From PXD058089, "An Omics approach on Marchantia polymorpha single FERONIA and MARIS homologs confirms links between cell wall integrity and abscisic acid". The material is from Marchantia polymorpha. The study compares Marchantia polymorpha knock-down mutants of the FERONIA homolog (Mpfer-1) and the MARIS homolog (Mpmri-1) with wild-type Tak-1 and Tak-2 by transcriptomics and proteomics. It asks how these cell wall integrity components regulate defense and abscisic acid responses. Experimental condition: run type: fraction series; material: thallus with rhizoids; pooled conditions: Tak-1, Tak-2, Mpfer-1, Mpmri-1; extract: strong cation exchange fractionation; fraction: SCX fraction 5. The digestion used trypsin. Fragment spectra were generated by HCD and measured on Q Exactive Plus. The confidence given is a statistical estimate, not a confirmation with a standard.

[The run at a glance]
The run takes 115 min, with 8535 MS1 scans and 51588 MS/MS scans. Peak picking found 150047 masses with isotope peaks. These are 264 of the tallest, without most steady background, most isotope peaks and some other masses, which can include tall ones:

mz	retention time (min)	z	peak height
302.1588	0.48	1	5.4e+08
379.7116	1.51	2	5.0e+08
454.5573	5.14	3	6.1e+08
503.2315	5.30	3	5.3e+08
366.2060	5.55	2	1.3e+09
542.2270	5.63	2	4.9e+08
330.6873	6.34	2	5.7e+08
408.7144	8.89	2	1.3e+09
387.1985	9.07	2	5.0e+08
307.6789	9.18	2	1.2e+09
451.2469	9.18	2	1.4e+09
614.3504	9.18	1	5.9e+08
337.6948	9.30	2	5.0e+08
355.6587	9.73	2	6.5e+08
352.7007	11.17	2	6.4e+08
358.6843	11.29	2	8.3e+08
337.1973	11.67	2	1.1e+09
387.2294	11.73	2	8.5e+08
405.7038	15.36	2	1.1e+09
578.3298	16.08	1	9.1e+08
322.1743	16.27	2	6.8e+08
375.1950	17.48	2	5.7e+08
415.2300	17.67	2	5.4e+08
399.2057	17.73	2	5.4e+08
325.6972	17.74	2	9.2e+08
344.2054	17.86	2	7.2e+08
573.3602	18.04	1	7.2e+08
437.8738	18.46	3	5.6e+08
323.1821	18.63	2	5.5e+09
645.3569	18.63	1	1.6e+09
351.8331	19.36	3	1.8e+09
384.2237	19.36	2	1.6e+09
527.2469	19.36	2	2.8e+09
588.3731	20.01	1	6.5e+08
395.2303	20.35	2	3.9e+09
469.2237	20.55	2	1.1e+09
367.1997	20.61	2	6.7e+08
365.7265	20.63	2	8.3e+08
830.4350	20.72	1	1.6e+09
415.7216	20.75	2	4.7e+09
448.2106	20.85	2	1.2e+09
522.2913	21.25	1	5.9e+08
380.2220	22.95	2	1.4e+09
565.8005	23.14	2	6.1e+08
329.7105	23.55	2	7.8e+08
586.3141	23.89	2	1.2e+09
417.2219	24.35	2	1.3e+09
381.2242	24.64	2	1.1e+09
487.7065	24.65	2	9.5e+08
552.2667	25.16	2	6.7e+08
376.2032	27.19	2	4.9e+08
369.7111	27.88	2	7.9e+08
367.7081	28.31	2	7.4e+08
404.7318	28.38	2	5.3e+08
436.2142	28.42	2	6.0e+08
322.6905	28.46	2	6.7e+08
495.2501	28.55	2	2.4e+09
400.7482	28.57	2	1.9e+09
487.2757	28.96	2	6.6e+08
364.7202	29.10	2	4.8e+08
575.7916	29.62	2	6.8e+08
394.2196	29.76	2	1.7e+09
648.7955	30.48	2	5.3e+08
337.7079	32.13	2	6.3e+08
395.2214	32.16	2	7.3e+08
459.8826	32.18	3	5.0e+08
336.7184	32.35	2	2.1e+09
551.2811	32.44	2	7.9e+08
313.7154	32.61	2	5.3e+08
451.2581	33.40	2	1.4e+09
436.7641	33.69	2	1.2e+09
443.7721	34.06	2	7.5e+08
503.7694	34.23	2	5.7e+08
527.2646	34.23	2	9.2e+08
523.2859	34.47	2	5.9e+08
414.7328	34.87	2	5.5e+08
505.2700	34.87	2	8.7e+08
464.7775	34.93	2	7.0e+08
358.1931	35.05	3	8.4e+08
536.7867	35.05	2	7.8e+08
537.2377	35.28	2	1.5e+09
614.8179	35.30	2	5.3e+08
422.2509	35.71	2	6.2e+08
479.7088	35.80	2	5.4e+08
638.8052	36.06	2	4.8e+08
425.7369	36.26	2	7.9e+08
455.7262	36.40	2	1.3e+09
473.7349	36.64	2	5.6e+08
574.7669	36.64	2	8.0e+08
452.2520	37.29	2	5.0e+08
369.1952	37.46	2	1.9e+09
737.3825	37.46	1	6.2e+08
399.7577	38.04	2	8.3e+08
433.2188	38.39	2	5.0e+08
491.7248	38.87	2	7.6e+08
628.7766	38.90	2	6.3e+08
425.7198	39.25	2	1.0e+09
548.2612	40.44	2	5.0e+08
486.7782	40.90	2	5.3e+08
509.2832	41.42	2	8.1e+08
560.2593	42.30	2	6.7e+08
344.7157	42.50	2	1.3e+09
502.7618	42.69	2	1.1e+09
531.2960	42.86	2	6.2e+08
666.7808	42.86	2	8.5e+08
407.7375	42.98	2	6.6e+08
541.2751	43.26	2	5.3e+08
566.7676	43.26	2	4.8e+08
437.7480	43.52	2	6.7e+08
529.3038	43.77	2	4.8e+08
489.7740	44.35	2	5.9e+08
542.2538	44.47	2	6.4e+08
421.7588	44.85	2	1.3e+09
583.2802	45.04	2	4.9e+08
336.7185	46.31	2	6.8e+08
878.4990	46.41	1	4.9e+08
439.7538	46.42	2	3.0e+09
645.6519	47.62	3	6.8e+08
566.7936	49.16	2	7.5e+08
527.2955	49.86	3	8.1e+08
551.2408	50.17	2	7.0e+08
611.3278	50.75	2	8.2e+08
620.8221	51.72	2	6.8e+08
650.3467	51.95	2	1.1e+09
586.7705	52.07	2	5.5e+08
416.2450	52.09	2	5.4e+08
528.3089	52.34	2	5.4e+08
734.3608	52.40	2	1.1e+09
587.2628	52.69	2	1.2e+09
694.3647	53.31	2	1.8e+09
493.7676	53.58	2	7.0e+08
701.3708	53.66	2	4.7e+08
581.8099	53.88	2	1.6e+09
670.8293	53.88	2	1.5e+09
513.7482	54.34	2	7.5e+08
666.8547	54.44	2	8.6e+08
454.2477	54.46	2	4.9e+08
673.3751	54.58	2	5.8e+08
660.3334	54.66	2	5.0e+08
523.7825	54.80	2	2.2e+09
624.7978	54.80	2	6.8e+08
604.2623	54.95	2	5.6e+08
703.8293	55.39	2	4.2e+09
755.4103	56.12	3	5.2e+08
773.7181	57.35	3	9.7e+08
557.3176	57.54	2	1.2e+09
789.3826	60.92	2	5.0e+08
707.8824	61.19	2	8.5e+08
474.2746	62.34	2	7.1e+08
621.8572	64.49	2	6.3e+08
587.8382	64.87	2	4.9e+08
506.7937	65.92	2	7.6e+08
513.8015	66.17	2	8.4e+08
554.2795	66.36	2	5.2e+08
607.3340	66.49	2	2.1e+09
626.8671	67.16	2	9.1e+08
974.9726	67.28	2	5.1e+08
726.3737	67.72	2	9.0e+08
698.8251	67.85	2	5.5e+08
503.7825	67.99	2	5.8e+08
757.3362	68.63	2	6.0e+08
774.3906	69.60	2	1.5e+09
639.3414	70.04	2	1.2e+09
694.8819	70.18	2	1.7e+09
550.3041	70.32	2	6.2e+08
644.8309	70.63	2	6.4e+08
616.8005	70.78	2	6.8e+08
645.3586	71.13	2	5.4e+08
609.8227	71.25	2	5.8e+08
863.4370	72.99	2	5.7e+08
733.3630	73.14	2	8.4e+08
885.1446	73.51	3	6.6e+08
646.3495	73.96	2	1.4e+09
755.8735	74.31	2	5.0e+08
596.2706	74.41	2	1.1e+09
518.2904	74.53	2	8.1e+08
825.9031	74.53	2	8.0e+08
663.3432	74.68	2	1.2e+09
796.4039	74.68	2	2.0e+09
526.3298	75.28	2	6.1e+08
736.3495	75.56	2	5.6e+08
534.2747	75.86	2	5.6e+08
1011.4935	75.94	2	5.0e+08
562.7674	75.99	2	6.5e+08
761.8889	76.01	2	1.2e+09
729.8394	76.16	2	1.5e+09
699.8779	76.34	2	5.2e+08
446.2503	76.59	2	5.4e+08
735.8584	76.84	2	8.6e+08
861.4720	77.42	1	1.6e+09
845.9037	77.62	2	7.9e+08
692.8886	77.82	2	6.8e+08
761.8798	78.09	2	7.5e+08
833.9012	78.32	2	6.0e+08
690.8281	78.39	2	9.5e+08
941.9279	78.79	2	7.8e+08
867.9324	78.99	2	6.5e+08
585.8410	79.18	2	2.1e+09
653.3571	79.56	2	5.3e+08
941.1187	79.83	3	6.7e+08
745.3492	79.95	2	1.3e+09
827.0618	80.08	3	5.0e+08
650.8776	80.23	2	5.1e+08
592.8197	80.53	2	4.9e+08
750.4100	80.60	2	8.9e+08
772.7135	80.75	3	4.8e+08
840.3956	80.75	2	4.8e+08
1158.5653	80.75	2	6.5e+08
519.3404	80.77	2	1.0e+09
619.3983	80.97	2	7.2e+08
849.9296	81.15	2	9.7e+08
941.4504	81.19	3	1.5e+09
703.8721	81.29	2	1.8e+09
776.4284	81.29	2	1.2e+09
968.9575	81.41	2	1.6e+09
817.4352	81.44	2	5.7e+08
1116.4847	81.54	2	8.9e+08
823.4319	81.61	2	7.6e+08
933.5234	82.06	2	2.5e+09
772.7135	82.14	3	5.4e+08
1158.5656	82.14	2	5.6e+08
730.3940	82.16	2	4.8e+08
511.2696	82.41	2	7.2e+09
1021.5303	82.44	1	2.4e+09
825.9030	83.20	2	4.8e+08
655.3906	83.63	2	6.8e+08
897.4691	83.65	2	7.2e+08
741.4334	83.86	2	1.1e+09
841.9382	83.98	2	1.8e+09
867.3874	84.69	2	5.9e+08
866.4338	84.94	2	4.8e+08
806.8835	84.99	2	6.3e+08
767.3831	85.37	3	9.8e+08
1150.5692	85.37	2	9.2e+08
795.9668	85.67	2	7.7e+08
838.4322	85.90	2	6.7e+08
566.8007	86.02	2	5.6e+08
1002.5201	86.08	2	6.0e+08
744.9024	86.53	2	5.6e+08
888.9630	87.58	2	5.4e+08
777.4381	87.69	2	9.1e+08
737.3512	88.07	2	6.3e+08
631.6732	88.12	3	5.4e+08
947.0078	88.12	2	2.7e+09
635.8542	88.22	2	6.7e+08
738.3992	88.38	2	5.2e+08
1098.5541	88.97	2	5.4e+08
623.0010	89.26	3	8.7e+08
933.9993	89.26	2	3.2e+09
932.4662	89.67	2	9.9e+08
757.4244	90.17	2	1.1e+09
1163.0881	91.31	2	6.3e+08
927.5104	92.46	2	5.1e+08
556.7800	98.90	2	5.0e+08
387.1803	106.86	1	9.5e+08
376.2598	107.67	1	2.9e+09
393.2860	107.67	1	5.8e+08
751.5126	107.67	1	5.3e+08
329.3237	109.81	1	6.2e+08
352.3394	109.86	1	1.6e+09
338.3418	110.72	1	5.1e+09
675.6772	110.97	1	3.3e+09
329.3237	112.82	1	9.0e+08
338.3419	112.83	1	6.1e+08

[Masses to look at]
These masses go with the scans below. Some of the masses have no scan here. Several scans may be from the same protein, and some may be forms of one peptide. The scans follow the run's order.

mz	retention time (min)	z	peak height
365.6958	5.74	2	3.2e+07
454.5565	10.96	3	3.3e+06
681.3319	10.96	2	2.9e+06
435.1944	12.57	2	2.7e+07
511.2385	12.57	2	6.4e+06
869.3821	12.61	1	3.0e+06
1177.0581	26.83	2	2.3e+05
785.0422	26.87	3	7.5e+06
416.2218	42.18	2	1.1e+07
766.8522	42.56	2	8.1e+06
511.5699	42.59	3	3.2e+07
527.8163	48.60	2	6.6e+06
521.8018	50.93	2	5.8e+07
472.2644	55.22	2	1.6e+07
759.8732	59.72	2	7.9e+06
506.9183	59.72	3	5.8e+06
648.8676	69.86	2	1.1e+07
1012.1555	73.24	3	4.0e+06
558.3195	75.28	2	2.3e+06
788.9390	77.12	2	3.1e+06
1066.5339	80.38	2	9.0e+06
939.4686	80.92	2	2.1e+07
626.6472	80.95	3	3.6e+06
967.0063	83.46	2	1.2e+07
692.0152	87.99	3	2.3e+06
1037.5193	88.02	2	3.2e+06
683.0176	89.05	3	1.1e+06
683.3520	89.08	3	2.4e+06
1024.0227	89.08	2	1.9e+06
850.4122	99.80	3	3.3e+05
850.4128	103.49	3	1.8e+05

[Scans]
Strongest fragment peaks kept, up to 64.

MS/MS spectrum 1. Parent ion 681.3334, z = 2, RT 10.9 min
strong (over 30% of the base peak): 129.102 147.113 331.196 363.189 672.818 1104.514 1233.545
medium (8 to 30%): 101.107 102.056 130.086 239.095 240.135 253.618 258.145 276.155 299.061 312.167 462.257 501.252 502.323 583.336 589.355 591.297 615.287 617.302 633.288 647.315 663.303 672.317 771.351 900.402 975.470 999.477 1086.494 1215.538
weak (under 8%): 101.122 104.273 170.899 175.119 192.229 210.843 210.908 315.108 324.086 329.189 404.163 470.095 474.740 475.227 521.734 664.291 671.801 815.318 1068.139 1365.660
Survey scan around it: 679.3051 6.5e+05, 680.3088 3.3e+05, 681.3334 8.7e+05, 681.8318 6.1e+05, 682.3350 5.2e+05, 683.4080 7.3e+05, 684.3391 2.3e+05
Ion assignments:
147.113 y(1)
276.155 y(2)
363.189 y(3)
462.257 y(4)
591.297 y(5)
975.470 y(9)
1104.514 y(10)
1233.545 y(11)
258.145 b(2)
771.351 b(7)
900.402 b(8)
999.477 b(9)
1086.494 b(10)
1215.538 b(11)
129.102 y(1)-H2O
130.086 y(1)-NH3
240.135 b(2)-H2O
101.107 a(1)
672.317 prec-H2O 2+
672.818 prec-NH3 2+
102.056 imm. E
Candidate sequences:
1. KEEGNNVEVSEK: 0.99
Source protein: PH domain-containing protein (Mp_3g16960, A0AAF6B1M9)

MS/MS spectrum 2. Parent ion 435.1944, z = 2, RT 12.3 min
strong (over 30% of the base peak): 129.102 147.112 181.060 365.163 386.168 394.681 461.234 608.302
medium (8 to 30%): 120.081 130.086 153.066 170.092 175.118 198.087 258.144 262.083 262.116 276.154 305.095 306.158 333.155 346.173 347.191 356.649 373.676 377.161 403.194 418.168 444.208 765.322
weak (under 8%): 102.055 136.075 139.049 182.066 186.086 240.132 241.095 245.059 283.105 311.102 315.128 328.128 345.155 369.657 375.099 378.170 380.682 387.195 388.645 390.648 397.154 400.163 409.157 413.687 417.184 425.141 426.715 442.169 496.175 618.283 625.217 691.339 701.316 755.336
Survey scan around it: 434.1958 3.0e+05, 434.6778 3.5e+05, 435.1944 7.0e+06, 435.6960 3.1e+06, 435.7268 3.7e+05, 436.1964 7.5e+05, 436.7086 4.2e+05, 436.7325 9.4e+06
Ion assignments:
147.112 y(1)
276.154 y(2)
347.191 y(3)
461.234 y(4)
608.302 y(5)
755.336 y(6)
378.170 y(6) 2+
262.083 b(2)
409.157 b(3)
129.102 y(1)-H2O
130.086 y(1)-NH3
258.144 y(2)-H2O
444.208 y(4)-NH3
691.339 y(6)-CH4SO
346.173 y(6)-CH4SO 2+
369.657 y(6)-NH3 2+
198.087 b(2)-CH4SO
245.059 b(2)-NH3
345.155 b(3)-CH4SO
403.194 prec-CH4SO 2+
315.128 int. NAE
333.155 int. FNA
102.055 imm. E
120.081 imm. F
Candidate sequences:
1. NM(+15.99)FNAEK: 0.99
Source protein: 40S ribosomal protein S15a (AXG93_209s1160, A0A176W5G8)

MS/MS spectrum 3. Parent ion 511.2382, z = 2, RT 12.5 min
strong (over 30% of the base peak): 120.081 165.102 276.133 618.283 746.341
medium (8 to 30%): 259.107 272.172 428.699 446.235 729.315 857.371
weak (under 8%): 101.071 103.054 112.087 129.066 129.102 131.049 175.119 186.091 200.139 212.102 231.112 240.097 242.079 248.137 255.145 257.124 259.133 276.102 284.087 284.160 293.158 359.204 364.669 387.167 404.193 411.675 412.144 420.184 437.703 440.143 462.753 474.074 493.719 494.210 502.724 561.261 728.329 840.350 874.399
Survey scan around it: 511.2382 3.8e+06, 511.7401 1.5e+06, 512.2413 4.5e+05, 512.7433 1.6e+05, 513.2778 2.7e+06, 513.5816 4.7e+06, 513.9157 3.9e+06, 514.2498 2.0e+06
Ion assignments:
175.119 y(1)
272.172 y(2)
359.204 y(3)
446.235 y(4)
561.261 y(5)
618.283 y(6)
746.341 y(7)
874.399 y(8)
437.703 y(8) 2+
276.133 b(2)
404.193 b(3)
255.145 y(2)-NH3
728.329 y(7)-H2O
729.315 y(7)-NH3
364.669 y(7)-H2O 2+
857.371 y(8)-NH3
428.699 y(8)-H2O 2+
259.107 b(2)-NH3
387.167 b(3)-NH3
248.137 a(2)
502.724 prec-NH3 2+
257.124 int. QQ
101.071 imm. Q
112.087 imm. R-NH3
120.081 imm. F
Candidate sequences:
1. FQQGDSSPR: 0.99
Source protein: PH domain-containing protein (Mp_3g16960, A0AAF6B1M9)

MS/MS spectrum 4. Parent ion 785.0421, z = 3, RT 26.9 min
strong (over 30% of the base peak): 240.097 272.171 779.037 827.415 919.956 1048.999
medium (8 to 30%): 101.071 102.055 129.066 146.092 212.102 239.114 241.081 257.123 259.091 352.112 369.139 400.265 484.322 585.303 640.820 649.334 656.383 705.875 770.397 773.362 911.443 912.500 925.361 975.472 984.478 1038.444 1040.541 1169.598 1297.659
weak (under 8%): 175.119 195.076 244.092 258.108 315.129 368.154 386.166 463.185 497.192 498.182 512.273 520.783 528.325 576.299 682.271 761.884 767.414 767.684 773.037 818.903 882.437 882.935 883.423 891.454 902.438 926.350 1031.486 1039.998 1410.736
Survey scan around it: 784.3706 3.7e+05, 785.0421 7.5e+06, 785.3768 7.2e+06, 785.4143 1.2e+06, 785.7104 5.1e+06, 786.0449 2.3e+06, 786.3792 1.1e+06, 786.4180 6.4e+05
Ion assignments:
175.119 y(1)
272.171 y(2)
400.265 y(3)
528.325 y(4)
656.383 y(5)
912.500 y(7)
520.783 y(8) 2+
1169.598 y(9)
585.303 y(9) 2+
1297.659 y(10)
649.334 y(10) 2+
1410.736 y(11)
705.875 y(11) 2+
770.397 y(12) 2+
827.415 y(13) 2+
891.454 y(14) 2+
919.956 y(15) 2+
984.478 y(16) 2+
1048.999 y(17) 2+
257.123 b(2)
386.166 b(3)
767.414 y(6)-NH3
512.273 y(8)-NH3 2+
576.299 y(9)-H2O 2+
640.820 y(10)-NH3 2+
761.884 y(12)-NH3 2+
818.903 y(13)-NH3 2+
882.437 y(14)-H2O 2+
882.935 y(14)-NH3 2+
911.443 y(15)-NH3 2+
975.472 y(16)-H2O 2+
1039.998 y(17)-H2O 2+
239.114 b(2)-H2O
240.097 b(2)-NH3
368.154 b(3)-H2O
369.139 b(3)-NH3
498.182 b(4)-NH3
682.271 b(6)-H2O
925.361 b(8)-H2O
926.350 b(8)-NH3
1038.444 b(9)-H2O
101.071 a(1)
779.037 prec-H2O 3+
241.081 int. EE-H2O
244.092 int. NE
258.108 int. QE
259.091 int. EE
315.129 int. EGQ
102.055 imm. E
Candidate sequences:
1. QQEEGQNELQEQQQQQKPR: 0.99
Source protein: peptidylprolyl isomerase (AXG93_339s1000, A0A176WBT0)

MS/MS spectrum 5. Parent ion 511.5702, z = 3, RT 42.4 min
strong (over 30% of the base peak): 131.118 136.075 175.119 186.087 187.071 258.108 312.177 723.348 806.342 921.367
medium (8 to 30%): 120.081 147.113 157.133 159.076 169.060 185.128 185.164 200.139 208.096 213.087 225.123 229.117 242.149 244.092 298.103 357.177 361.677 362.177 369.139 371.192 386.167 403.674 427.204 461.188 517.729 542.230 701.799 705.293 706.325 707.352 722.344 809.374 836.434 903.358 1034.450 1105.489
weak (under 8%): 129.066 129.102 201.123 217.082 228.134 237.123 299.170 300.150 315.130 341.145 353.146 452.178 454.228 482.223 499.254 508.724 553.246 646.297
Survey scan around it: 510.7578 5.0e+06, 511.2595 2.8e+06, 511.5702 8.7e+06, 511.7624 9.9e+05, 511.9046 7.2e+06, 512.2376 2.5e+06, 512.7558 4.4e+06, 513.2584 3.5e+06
Ion assignments:
175.119 y(1)
312.177 y(2)
427.204 y(3)
542.230 y(4)
705.293 y(5)
806.342 y(6)
403.674 y(6) 2+
921.367 y(7)
461.188 y(7) 2+
1034.450 y(8)
517.729 y(8) 2+
1105.489 y(9)
553.246 y(9) 2+
242.149 b(2)
357.177 b(3)
499.254 b(5)
903.358 y(7)-H2O
452.178 y(7)-H2O 2+
508.724 y(8)-H2O 2+
701.799 y(12)-NH3 2+
225.123 b(2)-NH3
482.223 b(5)-NH3
157.133 int. AI-CO
159.076 int. DA-CO
185.128 int. AI
187.071 int. DA
201.123 int. ID-CO
217.082 int. DT
229.117 int. ID
244.092 int. QD
258.108 int. DAA
315.130 int. QDA
371.192 int. DAAI
386.167 int. QDAA
136.075 imm. Y
Candidate sequences:
1. LQDAAIDTYDDHR: 0.99
Source protein: 3-phosphoshikimate 1-carboxyvinyltransferase (AXG93_93s1370, A0A176WSA0)

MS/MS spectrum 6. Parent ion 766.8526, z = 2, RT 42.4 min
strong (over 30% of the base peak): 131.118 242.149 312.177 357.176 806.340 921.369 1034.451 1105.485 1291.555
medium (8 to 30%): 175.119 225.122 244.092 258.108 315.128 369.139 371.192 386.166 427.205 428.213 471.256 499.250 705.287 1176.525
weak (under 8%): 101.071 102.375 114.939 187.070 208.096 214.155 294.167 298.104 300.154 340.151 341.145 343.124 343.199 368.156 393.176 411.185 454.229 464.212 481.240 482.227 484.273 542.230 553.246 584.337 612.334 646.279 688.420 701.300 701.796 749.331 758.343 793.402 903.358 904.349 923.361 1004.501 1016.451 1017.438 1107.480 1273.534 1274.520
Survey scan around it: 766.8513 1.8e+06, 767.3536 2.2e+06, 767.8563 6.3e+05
Same neutral mass as scan 5, at another charge and at about the same time. Recurring here: that scan's y(3), y(4), y(5), y(6), y(7), y(8), y(9) and y(9) 2+.
Ion assignments:
175.119 y(1)
312.177 y(2)
427.205 y(3)
542.230 y(4)
705.287 y(5)
806.340 y(6)
921.369 y(7)
1034.451 y(8)
1105.485 y(9)
553.246 y(9) 2+
1176.525 y(10)
1291.555 y(11)
646.279 y(11) 2+
242.149 b(2)
357.176 b(3)
428.213 b(4)
499.250 b(5)
612.334 b(6)
294.167 y(2)-H2O
903.358 y(7)-H2O
904.349 y(7)-NH3
1273.534 y(11)-H2O
1274.520 y(11)-NH3
701.300 y(12)-H2O 2+
701.796 y(12)-NH3 2+
225.122 b(2)-NH3
340.151 b(3)-NH3
411.185 b(4)-NH3
481.240 b(5)-H2O
482.227 b(5)-NH3
214.155 a(2)
471.256 a(5)
584.337 a(6)
758.343 prec-NH3 2+
187.070 int. DA
244.092 int. QD
258.108 int. DAA
300.154 int. AID
315.128 int. QDA
371.192 int. DAAI
386.166 int. QDAA
101.071 imm. Q
Candidate sequences:
1. LQDAAIDTYDDHR: 0.99
Source protein: 3-phosphoshikimate 1-carboxyvinyltransferase (AXG93_93s1370, A0A176WSA0)

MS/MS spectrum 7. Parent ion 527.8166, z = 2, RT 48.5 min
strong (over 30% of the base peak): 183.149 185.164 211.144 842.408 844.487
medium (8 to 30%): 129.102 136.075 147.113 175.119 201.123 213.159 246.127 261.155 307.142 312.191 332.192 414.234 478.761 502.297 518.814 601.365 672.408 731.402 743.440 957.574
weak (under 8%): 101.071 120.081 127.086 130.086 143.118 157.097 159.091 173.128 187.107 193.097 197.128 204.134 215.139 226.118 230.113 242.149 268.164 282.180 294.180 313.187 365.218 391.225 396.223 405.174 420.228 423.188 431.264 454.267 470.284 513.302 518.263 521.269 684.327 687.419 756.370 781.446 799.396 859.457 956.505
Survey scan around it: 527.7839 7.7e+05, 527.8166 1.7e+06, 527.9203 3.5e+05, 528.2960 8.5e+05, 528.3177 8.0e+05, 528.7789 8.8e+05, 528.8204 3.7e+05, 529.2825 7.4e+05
Ion assignments:
147.113 y(1)
204.134 y(2)
261.155 y(3)
332.192 y(4)
431.264 y(5)
502.297 y(6)
601.365 y(7)
672.408 y(8)
743.440 y(9)
844.487 y(10)
957.574 y(11)
211.144 b(2)
312.191 b(3)
454.267 b(5)
129.102 y(1)-H2O
130.086 y(1)-NH3
187.107 y(2)-NH3
414.234 y(5)-NH3
470.284 y(11)-H2O 2+
294.180 b(3)-H2O
365.218 b(4)-H2O
183.149 a(2)
518.814 prec-H2O 2+
197.128 int. LT-H2O
215.139 int. LT
242.149 int. AAV
313.187 int. AAVA
Candidate sequences:
1. PLTAAVAVAGGK: 0.99
Source protein: 3-phosphoshikimate 1-carboxyvinyltransferase (AXG93_93s1370, A0A176WSA0)

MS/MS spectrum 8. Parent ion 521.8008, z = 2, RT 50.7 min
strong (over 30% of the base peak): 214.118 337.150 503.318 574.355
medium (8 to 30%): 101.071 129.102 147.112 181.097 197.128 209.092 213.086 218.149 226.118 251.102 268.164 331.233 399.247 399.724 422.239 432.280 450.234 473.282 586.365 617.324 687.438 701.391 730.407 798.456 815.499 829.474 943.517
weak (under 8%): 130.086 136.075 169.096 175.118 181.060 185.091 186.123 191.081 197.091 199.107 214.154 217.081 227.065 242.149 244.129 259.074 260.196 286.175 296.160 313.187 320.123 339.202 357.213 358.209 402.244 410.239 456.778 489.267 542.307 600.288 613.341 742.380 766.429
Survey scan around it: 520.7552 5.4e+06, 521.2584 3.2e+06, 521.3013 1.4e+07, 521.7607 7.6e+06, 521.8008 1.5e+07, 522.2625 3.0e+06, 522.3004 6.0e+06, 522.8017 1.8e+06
Ion assignments:
147.112 y(1)
260.196 y(2)
489.267 y(4)
617.324 y(5)
730.407 y(6)
829.474 y(7)
943.517 y(8)
214.118 b(2)
313.187 b(3)
129.102 y(1)-H2O
130.086 y(1)-NH3
357.213 y(3)-H2O
197.091 b(2)-NH3
296.160 b(3)-NH3
186.123 a(2)
101.071 imm. Q
Candidate sequences:
1. VNVLQNDLK: 0.99
Source protein: Nas2 N-terminal domain-containing protein (AXG93_4280s1130, A0A176WMG6)
Likely interfering peptide: EPQLAATLAK (2+, m/z 521.30): y(2) 218.149, y(3) 331.233, y(4) 432.280, y(5) 503.318, y(6) 574.355, y(7) 687.438, y(8) 815.499

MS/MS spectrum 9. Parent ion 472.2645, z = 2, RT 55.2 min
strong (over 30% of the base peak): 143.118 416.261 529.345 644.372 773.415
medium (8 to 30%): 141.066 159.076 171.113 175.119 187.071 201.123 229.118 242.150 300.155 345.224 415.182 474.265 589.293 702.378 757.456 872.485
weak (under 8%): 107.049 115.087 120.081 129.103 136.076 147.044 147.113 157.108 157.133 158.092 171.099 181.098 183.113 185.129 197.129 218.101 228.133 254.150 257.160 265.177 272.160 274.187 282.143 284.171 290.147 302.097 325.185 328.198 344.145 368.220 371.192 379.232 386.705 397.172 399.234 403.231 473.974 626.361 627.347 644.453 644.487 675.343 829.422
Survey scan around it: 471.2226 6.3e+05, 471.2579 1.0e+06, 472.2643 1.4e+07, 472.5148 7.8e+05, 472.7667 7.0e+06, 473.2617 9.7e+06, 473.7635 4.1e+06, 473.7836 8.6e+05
Ion assignments:
175.119 y(1)
274.187 y(2)
345.224 y(3)
416.261 y(4)
529.345 y(5)
265.177 y(5) 2+
644.372 y(6)
757.456 y(7)
379.232 y(7) 2+
872.485 y(8)
187.071 b(2)
300.155 b(3)
415.182 b(4)
157.108 y(1)-H2O
158.092 y(1)-NH3
257.160 y(2)-NH3
328.198 y(3)-NH3
399.234 y(4)-NH3
626.361 y(6)-H2O
627.347 y(6)-NH3
282.143 b(3)-H2O
397.172 b(4)-H2O
159.076 a(2)
272.160 a(3)
143.118 int. AV-CO
157.133 int. IA-CO
171.113 int. AV
185.129 int. IA
201.123 int. DI-CO
229.118 int. DI
242.150 int. AAV
344.145 int. DID
371.192 int. DIAA
Candidate sequences:
1. ADIDIAAVR: 0.99
Source protein: Nas2 N-terminal domain-containing protein (AXG93_4280s1130, A0A176WMG6)

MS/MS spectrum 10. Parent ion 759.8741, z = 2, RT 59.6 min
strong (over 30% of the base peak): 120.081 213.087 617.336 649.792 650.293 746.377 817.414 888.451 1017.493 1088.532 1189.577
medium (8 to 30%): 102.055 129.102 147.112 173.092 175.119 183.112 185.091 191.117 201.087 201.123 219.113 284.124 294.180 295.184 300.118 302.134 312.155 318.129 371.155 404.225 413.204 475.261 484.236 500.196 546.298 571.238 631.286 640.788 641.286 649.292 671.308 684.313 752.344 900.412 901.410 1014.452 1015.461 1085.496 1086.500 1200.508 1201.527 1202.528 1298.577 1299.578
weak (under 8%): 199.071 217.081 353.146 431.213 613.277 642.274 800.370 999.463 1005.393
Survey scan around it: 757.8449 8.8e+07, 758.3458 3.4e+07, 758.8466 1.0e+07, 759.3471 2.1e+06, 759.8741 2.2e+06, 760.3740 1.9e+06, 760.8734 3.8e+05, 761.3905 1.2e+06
Ion assignments:
175.119 y(1)
404.225 y(4)
475.261 y(5)
546.298 y(6)
617.336 y(7)
746.377 y(8)
817.414 y(9)
888.451 y(10)
1017.493 y(11)
1088.532 y(12)
1189.577 y(13)
201.123 b(2)
431.213 b(4)
631.286 b(6)
183.112 b(2)-H2O
312.155 b(3)-H2O
413.204 b(4)-H2O
484.236 b(5)-H2O
613.277 b(6)-H2O
684.313 b(7)-H2O
173.092 int. TA
199.071 int. SE-H2O
201.087 int. AE
217.081 int. SE
284.124 int. ETA-H2O
300.118 int. SET-H2O
302.134 int. ETA
318.129 int. SET
102.055 imm. E
Candidate sequences:
1. LSETAEAAEAAASAAR: 0.99
Source protein: PH domain-containing protein (Mp_3g16960, A0AAF6B1M9)

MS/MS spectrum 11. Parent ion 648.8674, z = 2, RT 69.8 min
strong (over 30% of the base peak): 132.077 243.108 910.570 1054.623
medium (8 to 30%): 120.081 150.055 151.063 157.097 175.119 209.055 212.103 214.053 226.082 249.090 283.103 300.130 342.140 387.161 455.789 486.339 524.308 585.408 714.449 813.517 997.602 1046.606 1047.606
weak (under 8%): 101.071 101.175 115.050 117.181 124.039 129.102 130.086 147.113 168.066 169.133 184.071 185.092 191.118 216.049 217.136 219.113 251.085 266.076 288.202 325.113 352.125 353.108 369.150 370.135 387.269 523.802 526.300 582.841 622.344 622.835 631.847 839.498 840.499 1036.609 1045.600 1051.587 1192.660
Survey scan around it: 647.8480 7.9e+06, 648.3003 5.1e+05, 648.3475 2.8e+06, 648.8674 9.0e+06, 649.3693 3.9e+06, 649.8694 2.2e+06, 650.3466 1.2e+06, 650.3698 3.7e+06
Ion assignments:
175.119 y(1)
288.202 y(2)
387.269 y(3)
486.339 y(4)
585.408 y(5)
714.449 y(6)
813.517 y(7)
910.570 y(8)
455.789 y(8) 2+
997.602 y(9)
1054.623 y(10)
243.108 b(2)
300.130 b(3)
387.161 b(4)
1036.609 y(10)-H2O
582.841 y(11)-H2O 2+
226.082 b(2)-NH3
283.103 b(3)-NH3
369.150 b(4)-H2O
370.135 b(4)-NH3
157.097 int. SP-CO
185.092 int. SP
524.308 int. PVEVV
101.071 imm. Q
Candidate sequences:
1. NQGSPVEVVVLR: 0.99
Source protein: Nas2 N-terminal domain-containing protein (AXG93_4280s1130, A0A176WMG6)

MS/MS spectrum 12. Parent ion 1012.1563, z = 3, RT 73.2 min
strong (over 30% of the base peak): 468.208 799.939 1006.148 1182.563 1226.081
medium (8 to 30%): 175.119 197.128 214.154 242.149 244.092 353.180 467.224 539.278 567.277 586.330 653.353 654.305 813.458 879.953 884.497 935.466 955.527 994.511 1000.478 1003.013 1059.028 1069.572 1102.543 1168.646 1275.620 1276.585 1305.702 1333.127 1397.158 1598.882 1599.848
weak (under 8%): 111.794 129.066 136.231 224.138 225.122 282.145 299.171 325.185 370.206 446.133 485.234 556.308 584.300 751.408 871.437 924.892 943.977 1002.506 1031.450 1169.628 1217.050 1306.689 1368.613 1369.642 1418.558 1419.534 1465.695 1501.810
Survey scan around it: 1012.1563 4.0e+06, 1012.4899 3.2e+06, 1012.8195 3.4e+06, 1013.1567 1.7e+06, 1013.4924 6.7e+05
Ion assignments:
175.119 y(1)
586.330 y(6)
813.458 y(9)
884.497 y(10)
955.527 y(11)
1069.572 y(12)
1168.646 y(13)
1305.702 y(14)
653.353 y(14) 2+
1501.810 y(16)
751.408 y(16) 2+
1598.882 y(17)
799.939 y(17) 2+
879.953 y(18) 2+
943.977 y(19) 2+
994.511 y(20) 2+
1059.028 y(21) 2+
1102.543 y(22) 2+
1182.563 y(23) 2+
1226.081 y(24) 2+
1275.620 y(25) 2+
1333.127 y(26) 2+
1397.158 y(28) 2+
242.149 b(2)
299.171 b(3)
370.206 b(4)
485.234 b(5)
584.300 b(6)
871.437 y(18)-NH3 2+
935.466 y(19)-NH3 2+
1217.050 y(24)-H2O 2+
224.138 b(2)-H2O
225.122 b(2)-NH3
282.145 b(3)-NH3
353.180 b(4)-NH3
467.224 b(5)-H2O
468.208 b(5)-NH3
567.277 b(6)-NH3
654.305 b(7)-NH3
1418.558 b(13)-H2O
1419.534 b(13)-NH3
924.892 b(17)-H2O 2+
1031.450 b(19)-H2O 2+
214.154 a(2)
556.308 a(6)
1006.148 prec-H2O 3+
129.066 int. GA
197.128 int. PV
244.092 int. GAD
325.185 int. GGLP
Candidate sequences:
1. QLGADVSC(+57.02)SETQC(+57.02)PPVHVNAAGGLPGGTVR: 0.99
Source protein: 3-phosphoshikimate 1-carboxyvinyltransferase (AXG93_93s1370, A0A176WSA0)

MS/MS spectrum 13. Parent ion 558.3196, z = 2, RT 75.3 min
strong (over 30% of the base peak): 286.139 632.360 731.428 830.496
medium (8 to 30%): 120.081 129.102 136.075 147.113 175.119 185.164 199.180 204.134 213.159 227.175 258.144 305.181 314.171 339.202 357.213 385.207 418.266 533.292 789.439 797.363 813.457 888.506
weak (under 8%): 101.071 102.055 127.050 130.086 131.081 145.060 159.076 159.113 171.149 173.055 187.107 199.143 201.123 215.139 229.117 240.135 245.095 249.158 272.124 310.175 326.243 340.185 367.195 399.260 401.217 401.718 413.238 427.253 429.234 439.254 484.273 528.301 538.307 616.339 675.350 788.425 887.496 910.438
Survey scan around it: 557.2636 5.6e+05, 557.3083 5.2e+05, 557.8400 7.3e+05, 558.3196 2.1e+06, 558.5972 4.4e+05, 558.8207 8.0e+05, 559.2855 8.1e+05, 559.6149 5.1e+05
Ion assignments:
147.113 y(1)
204.134 y(2)
305.181 y(3)
418.266 y(4)
533.292 y(5)
632.360 y(6)
731.428 y(7)
830.496 y(8)
173.055 b(2)
286.139 b(3)
385.207 b(4)
484.273 b(5)
129.102 y(1)-H2O
130.086 y(1)-NH3
187.107 y(2)-NH3
357.213 y(7)-H2O 2+
367.195 b(4)-H2O
145.060 a(2)
258.144 a(3)
131.081 int. TG-CO
159.076 int. TG
171.149 int. VV-CO
185.164 int. LV-CO
199.143 int. VV
201.123 int. DL-CO
213.159 int. LV
215.139 int. IT
229.117 int. DL
314.171 int. VVD
413.238 int. VVVD
427.253 int. DLVV
429.234 int. VDIT
Candidate sequences:
1. GDLVVVDITGK: 0.99
Source protein: peptidylprolyl isomerase (AXG93_339s1000, A0A176WBT0)

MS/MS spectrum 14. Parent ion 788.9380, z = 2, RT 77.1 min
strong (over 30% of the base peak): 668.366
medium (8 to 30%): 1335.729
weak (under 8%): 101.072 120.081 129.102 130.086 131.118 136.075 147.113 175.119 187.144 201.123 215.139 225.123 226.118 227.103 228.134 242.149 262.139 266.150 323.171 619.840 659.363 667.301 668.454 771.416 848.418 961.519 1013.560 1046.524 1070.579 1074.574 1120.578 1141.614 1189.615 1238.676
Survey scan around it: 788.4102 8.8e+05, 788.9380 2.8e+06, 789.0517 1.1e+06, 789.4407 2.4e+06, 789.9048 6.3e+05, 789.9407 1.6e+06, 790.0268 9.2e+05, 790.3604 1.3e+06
Ion assignments:
147.113 y(1)
262.139 y(2)
1013.560 y(10)
1070.579 y(11)
1141.614 y(12)
1238.676 y(13)
619.840 y(13) 2+
1335.729 y(14)
668.366 y(14) 2+
242.149 b(2)
129.102 y(1)-H2O
130.086 y(1)-NH3
225.123 b(2)-NH3
201.123 int. LS
226.118 int. QP
228.134 int. NL
266.150 int. PPA
323.171 int. QPP
101.072 imm. Q
Candidate sequences:
1. LQPPAGPGLSGNLLDK: 0.99
Source protein: Nas2 N-terminal domain-containing protein (AXG93_4280s1130, A0A176WMG6)

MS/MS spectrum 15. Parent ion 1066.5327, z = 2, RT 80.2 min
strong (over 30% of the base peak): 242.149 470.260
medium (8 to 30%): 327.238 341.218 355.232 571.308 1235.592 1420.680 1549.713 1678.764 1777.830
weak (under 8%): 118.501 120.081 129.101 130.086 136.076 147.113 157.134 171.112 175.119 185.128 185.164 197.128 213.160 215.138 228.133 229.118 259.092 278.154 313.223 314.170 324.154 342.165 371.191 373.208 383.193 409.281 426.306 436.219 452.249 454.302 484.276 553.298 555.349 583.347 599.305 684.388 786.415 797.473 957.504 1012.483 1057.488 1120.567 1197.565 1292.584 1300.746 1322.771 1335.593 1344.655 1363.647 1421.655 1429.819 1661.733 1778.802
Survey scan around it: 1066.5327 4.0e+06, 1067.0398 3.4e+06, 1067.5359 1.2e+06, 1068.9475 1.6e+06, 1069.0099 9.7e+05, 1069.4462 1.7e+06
Ion assignments:
147.113 y(1)
373.208 y(3)
470.260 y(4)
571.308 y(5)
684.388 y(6)
797.473 y(7)
957.504 y(8)
1120.567 y(9)
1235.592 y(10)
1363.647 y(11)
1420.680 y(12)
1549.713 y(13)
1678.764 y(14)
1777.830 y(15)
171.112 b(2)
242.149 b(3)
355.232 b(4)
454.302 b(5)
583.347 b(6)
1012.483 b(10)
1335.593 b(12)
129.101 y(1)-H2O
130.086 y(1)-NH3
452.249 y(4)-H2O
553.298 y(5)-H2O
1661.733 y(14)-NH3
327.238 a(4)
426.306 a(5)
555.349 a(6)
157.134 int. AI-CO
185.128 int. AI
185.164 int. IV-CO
197.128 int. IT-H2O
213.160 int. IV
215.138 int. IT
229.118 int. VE
259.092 int. EE
324.154 int. PPE
341.218 int. GAIV
136.076 imm. Y
Candidate sequences:
1. IGAIVEEGQDYC(+57.02)IITPPEK: 0.99
Source protein: 3-phosphoshikimate 1-carboxyvinyltransferase (AXG93_93s1370, A0A176WSA0)

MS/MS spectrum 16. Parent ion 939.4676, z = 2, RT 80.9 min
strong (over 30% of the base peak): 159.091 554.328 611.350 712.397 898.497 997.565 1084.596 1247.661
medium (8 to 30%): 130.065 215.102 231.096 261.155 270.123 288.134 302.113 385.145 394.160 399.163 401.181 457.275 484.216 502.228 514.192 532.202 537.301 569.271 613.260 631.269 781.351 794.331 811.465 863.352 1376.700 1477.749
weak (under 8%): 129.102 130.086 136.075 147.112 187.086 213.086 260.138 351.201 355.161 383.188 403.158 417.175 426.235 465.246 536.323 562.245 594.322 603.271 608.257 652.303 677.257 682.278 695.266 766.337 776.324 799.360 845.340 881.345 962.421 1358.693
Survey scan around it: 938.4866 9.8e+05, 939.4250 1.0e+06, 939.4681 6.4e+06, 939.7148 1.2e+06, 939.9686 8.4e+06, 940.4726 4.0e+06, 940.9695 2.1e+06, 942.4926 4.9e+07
Ion assignments:
147.112 y(1)
261.155 y(2)
457.275 y(4)
554.328 y(5)
611.350 y(6)
712.397 y(7)
811.465 y(8)
898.497 y(9)
997.565 y(10)
1084.596 y(11)
1247.661 y(12)
1376.700 y(13)
1477.749 y(14)
215.102 b(2)
401.181 b(3)
502.228 b(4)
631.269 b(5)
794.331 b(6)
129.102 y(1)-H2O
130.086 y(1)-NH3
537.301 y(5)-NH3
594.322 y(6)-NH3
1358.693 y(13)-H2O
484.216 b(4)-H2O
613.260 b(5)-H2O
776.324 b(6)-H2O
863.352 b(7)-H2O
962.421 b(8)-H2O
603.271 a(5)
766.337 a(6)
213.086 int. TE-H2O
231.096 int. TE
260.138 int. WT-CO
270.123 int. WT-H2O
288.134 int. WT
302.113 int. DW
351.201 int. GPPV
394.160 int. TEY
399.163 int. WTE-H2O
403.158 int. DWT
417.175 int. WTE
532.202 int. DWTE
136.075 imm. Y
159.091 imm. W
Candidate sequences:
1. VDWTEYSVSVTGPPVNK: 0.99
Source protein: 3-phosphoshikimate 1-carboxyvinyltransferase (AXG93_93s1370, A0A176WSA0)

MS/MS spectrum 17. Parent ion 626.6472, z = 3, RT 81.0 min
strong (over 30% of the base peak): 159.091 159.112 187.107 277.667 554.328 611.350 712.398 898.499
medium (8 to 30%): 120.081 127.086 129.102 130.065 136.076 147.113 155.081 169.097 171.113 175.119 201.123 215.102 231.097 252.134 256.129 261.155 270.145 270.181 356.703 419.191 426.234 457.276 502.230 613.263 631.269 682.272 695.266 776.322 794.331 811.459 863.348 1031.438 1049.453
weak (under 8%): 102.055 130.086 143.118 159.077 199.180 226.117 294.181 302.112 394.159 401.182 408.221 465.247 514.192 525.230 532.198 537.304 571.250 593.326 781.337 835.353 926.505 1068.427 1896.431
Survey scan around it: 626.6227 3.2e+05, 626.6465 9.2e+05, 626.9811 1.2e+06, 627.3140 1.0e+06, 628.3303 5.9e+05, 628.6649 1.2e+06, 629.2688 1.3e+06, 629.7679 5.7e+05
Same neutral mass as scan 16, at another charge and at about the same time. Recurring here: that scan's y(1), y(2), y(4), y(5), y(6), y(7), y(8) and y(9).
Ion assignments:
147.113 y(1)
261.155 y(2)
457.276 y(4)
554.328 y(5)
277.667 y(5) 2+
611.350 y(6)
712.398 y(7)
356.703 y(7) 2+
811.459 y(8)
898.499 y(9)
215.102 b(2)
401.182 b(3)
502.230 b(4)
631.269 b(5)
794.331 b(6)
129.102 y(1)-H2O
130.086 y(1)-NH3
537.304 y(5)-NH3
613.263 b(5)-H2O
776.322 b(6)-H2O
863.348 b(7)-H2O
1049.453 b(9)-H2O
187.107 a(2)
127.086 int. GP-CO
155.081 int. GP
159.077 int. TG
201.123 int. VT
231.097 int. TE
252.134 int. GPP
256.129 int. TGP
294.181 int. PPV
302.112 int. DW
394.159 int. TEY
408.221 int. PPVN
102.055 imm. E
136.076 imm. Y
159.091 imm. W
Candidate sequences:
1. VDWTEYSVSVTGPPVNK: 0.99
Source protein: 3-phosphoshikimate 1-carboxyvinyltransferase (AXG93_93s1370, A0A176WSA0)

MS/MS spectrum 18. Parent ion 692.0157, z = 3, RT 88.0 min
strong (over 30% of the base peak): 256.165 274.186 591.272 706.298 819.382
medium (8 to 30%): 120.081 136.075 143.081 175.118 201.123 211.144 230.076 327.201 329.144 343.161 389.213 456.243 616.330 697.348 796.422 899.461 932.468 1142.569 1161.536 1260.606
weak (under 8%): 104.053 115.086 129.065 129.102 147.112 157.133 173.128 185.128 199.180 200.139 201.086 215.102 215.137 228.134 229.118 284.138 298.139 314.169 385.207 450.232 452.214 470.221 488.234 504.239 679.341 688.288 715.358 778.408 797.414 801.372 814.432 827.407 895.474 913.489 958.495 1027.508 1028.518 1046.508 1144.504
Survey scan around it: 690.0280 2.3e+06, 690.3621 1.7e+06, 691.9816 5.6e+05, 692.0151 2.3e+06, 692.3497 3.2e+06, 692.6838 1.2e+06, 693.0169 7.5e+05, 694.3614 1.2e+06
Ion assignments:
175.118 y(1)
274.186 y(2)
389.213 y(3)
504.239 y(4)
591.272 y(5)
706.298 y(6)
819.382 y(7)
932.468 y(8)
1046.508 y(9)
1161.536 y(10)
1260.606 y(11)
143.081 b(2)
256.165 b(3)
327.201 b(4)
456.243 b(5)
715.358 b(8)
814.432 b(9)
913.489 b(10)
1028.518 b(11)
1142.569 b(12)
688.288 y(6)-H2O
801.372 y(7)-H2O
1144.504 y(10)-NH3
697.348 b(8)-H2O
796.422 b(9)-H2O
115.086 a(2)
157.133 int. AL-CO
173.128 int. TV-CO
185.128 int. AL
200.139 int. NL-CO
201.086 int. AE
201.123 int. TV
215.102 int. VD
228.134 int. NL
229.118 int. LD
230.076 int. DN
314.169 int. LAE
329.144 int. VDN
343.161 int. DNL
385.207 int. ALAE
Candidate sequences:
1. AALAEGTTVVDNLLDSDDVR: 0.99
Source protein: 3-phosphoshikimate 1-carboxyvinyltransferase (AXG93_93s1370, A0A176WSA0)

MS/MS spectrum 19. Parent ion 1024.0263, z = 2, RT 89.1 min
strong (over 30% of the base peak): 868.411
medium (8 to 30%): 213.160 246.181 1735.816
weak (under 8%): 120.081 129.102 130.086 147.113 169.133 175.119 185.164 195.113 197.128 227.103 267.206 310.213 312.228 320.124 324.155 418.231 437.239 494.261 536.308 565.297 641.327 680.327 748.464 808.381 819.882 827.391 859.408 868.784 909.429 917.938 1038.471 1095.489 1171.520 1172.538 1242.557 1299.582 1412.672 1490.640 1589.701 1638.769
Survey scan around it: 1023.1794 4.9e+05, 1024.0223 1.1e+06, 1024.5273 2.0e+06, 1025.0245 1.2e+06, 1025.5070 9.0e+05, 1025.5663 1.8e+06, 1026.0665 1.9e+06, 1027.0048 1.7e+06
Ion assignments:
147.113 y(1)
246.181 y(2)
418.231 y(4)
565.297 y(5)
680.327 y(6)
808.381 y(8)
909.429 y(9)
1038.471 y(10)
1095.489 y(11)
1242.557 y(12)
1299.582 y(13)
1412.672 y(14)
1638.769 y(16)
819.882 y(16) 2+
1735.816 y(17)
868.411 y(17) 2+
917.938 y(18) 2+
213.160 b(2)
312.228 b(3)
748.464 b(7)
129.102 y(1)-H2O
130.086 y(1)-NH3
859.408 y(17)-H2O 2+
185.164 a(2)
169.133 int. VP-CO
195.113 int. PP
197.128 int. VP
227.103 int. PE
310.213 int. IVP
320.124 int. DFG
324.155 int. PPE
437.239 int. PPEL
494.261 int. PPELG
641.327 int. PPELGF
120.081 imm. F
Candidate sequences:
1. VIVPPELGFGETGADFGDVK: 0.99
Source protein: peptidylprolyl isomerase (AXG93_339s1000, A0A176WBT0)

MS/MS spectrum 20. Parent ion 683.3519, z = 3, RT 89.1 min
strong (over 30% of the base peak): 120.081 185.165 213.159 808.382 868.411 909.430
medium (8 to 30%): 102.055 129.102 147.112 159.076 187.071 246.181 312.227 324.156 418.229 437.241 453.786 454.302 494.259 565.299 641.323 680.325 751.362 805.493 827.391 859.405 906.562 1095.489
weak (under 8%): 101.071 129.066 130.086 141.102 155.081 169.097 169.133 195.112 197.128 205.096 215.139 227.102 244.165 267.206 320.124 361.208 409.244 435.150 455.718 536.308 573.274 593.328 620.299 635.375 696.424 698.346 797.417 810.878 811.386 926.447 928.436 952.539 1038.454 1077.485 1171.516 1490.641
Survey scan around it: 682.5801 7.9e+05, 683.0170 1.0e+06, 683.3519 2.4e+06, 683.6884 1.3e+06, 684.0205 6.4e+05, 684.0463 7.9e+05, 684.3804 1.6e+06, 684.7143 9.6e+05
Ion assignments:
147.112 y(1)
246.181 y(2)
361.208 y(3)
418.229 y(4)
565.299 y(5)
680.325 y(6)
751.362 y(7)
808.382 y(8)
909.430 y(9)
1095.489 y(11)
868.411 y(17) 2+
213.159 b(2)
312.227 b(3)
635.375 b(6)
129.102 y(1)-H2O
130.086 y(1)-NH3
1077.485 y(11)-H2O
810.878 y(16)-H2O 2+
859.405 y(17)-H2O 2+
185.165 a(2)
101.071 int. GA-CO
129.066 int. GA
159.076 int. TG
169.133 int. VP-CO
187.071 int. GE
195.112 int. PP
197.128 int. VP
205.096 int. GF
227.102 int. PE
320.124 int. DFG
324.156 int. PPE
435.150 int. DFGD
437.241 int. PPEL
494.259 int. PPELG
641.323 int. PPELGF
102.055 imm. E
120.081 imm. F
811.386 y(16)-H2O 2+ isotope
Candidate sequences:
1. VIVPPELGFGETGADFGDVK as its M+1 isotope: 0.99
Source protein: peptidylprolyl isomerase (AXG93_339s1000, A0A176WBT0)

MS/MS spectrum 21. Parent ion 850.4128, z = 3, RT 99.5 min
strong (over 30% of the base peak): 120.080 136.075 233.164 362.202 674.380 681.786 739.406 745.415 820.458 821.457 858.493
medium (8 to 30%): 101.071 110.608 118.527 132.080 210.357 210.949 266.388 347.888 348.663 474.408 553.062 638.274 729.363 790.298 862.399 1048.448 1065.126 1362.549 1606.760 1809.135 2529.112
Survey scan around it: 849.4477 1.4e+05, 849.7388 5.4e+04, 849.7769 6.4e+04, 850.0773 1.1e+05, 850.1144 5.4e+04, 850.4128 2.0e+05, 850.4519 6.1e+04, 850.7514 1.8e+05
Ion assignments:
362.202 y(4)
674.380 y(8)
745.415 y(9)
858.493 y(10)
862.399 b(9)
1048.448 b(11)
1362.549 b(15)-H2O
120.080 imm. F
136.075 imm. Y
Candidate sequences:
1. SPGTAYVEGDASSASYFLAGAAITGGK as its M+1 isotope: 0.60
Source protein: 3-phosphoshikimate 1-carboxyvinyltransferase (AXG93_93s1370, A0A176WSA0), if the peptide is right

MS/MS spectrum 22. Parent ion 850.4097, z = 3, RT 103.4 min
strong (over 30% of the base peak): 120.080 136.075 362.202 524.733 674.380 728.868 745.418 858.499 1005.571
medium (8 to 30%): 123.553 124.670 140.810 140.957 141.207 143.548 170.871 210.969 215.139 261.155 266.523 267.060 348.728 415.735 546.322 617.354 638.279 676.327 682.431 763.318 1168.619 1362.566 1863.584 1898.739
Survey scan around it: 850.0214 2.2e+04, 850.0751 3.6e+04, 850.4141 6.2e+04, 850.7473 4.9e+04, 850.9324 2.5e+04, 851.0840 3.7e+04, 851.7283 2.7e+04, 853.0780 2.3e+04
Ion assignments:
261.155 y(3)
362.202 y(4)
546.322 y(6)
617.354 y(7)
674.380 y(8)
745.418 y(9)
858.499 y(10)
1005.571 y(11)
676.327 b(7)
1362.566 b(15)-H2O
215.139 int. IT
120.080 imm. F
136.075 imm. Y
Candidate sequences:
1. SPGTAYVEGDASSASYFLAGAAITGGK as its M+1 isotope: 0.90
Source protein: 3-phosphoshikimate 1-carboxyvinyltransferase (AXG93_93s1370, A0A176WSA0)

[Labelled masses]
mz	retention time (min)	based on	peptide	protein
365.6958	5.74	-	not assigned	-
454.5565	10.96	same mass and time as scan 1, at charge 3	KEEGNNVEVSEK	PH domain-containing protein (A0AAF6B1M9)
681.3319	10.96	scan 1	KEEGNNVEVSEK	PH domain-containing protein (A0AAF6B1M9)
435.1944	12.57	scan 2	NM(+15.99)FNAEK	40S ribosomal protein S15a (A0A176W5G8)
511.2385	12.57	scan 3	FQQGDSSPR	PH domain-containing protein (A0AAF6B1M9)
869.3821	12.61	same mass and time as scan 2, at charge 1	NM(+15.99)FNAEK	40S ribosomal protein S15a (A0A176W5G8)
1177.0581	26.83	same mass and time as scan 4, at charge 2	QQEEGQNELQEQQQQQKPR	peptidylprolyl isomerase (A0A176WBT0)
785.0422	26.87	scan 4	QQEEGQNELQEQQQQQKPR	peptidylprolyl isomerase (A0A176WBT0)
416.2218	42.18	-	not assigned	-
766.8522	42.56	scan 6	LQDAAIDTYDDHR	3-phosphoshikimate 1-carboxyvinyltransferase (A0A176WSA0)
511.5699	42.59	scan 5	LQDAAIDTYDDHR	3-phosphoshikimate 1-carboxyvinyltransferase (A0A176WSA0)
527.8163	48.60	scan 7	PLTAAVAVAGGK	3-phosphoshikimate 1-carboxyvinyltransferase (A0A176WSA0)
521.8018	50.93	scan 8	VNVLQNDLK	Nas2 N-terminal domain-containing protein (A0A176WMG6)
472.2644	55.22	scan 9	ADIDIAAVR	Nas2 N-terminal domain-containing protein (A0A176WMG6)
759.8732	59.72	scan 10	LSETAEAAEAAASAAR	PH domain-containing protein (A0AAF6B1M9)
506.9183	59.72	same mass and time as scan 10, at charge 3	LSETAEAAEAAASAAR	PH domain-containing protein (A0AAF6B1M9)
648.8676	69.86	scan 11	NQGSPVEVVVLR	Nas2 N-terminal domain-containing protein (A0A176WMG6)
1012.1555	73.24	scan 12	QLGADVSC(+57.02)SETQC(+57.02)PPVHVNAAGGLPGGTVR	3-phosphoshikimate 1-carboxyvinyltransferase (A0A176WSA0)
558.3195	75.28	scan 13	GDLVVVDITGK	peptidylprolyl isomerase (A0A176WBT0)
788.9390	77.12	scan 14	LQPPAGPGLSGNLLDK	Nas2 N-terminal domain-containing protein (A0A176WMG6)
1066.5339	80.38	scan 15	IGAIVEEGQDYC(+57.02)IITPPEK	3-phosphoshikimate 1-carboxyvinyltransferase (A0A176WSA0)
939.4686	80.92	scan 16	VDWTEYSVSVTGPPVNK	3-phosphoshikimate 1-carboxyvinyltransferase (A0A176WSA0)
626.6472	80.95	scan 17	VDWTEYSVSVTGPPVNK	3-phosphoshikimate 1-carboxyvinyltransferase (A0A176WSA0)
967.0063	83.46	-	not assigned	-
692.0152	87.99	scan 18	AALAEGTTVVDNLLDSDDVR	3-phosphoshikimate 1-carboxyvinyltransferase (A0A176WSA0)
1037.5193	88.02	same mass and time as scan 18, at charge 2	AALAEGTTVVDNLLDSDDVR	3-phosphoshikimate 1-carboxyvinyltransferase (A0A176WSA0)
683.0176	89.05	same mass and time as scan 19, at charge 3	VIVPPELGFGETGADFGDVK	peptidylprolyl isomerase (A0A176WBT0)
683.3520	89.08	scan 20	VIVPPELGFGETGADFGDVK as its M+1 isotope	peptidylprolyl isomerase (A0A176WBT0)
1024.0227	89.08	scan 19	VIVPPELGFGETGADFGDVK	peptidylprolyl isomerase (A0A176WBT0)
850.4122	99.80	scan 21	SPGTAYVEGDASSASYFLAGAAITGGK as its M+1 isotope (uncertain)	3-phosphoshikimate 1-carboxyvinyltransferase (A0A176WSA0), if the peptide is right
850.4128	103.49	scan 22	SPGTAYVEGDASSASYFLAGAAITGGK as its M+1 isotope	3-phosphoshikimate 1-carboxyvinyltransferase (A0A176WSA0)

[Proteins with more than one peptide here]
- Scans 1, 3 and 10: 3 peptides of PH domain-containing protein (Mp_3g16960, A0AAF6B1M9). These scans cover residues 72-80, 241-256 and 403-414 of its 571 residues.
- Scans 4, 13, 19 and 20: 3 peptides of peptidylprolyl isomerase (AXG93_339s1000, A0A176WBT0). These scans cover residues 82-100, 188-198 and 249-268 of its 289 residues.
- Scans 5, 6, 7, 12, 15, 16, 17, 18 and 22: 7 peptides of 3-phosphoshikimate 1-carboxyvinyltransferase (AXG93_93s1370, A0A176WSA0). These scans cover residues 118-137, 190-201, 226-255, 326-352, 380-396 and 456-487 of its 527 residues. Scan 21 may belong here too.
- Scans 8, 9, 11 and 14: 4 peptides of Nas2 N-terminal domain-containing protein (AXG93_4280s1130, A0A176WMG6). These scans cover residues 31-46, 52-60, 66-74 and 195-206 of its 244 residues.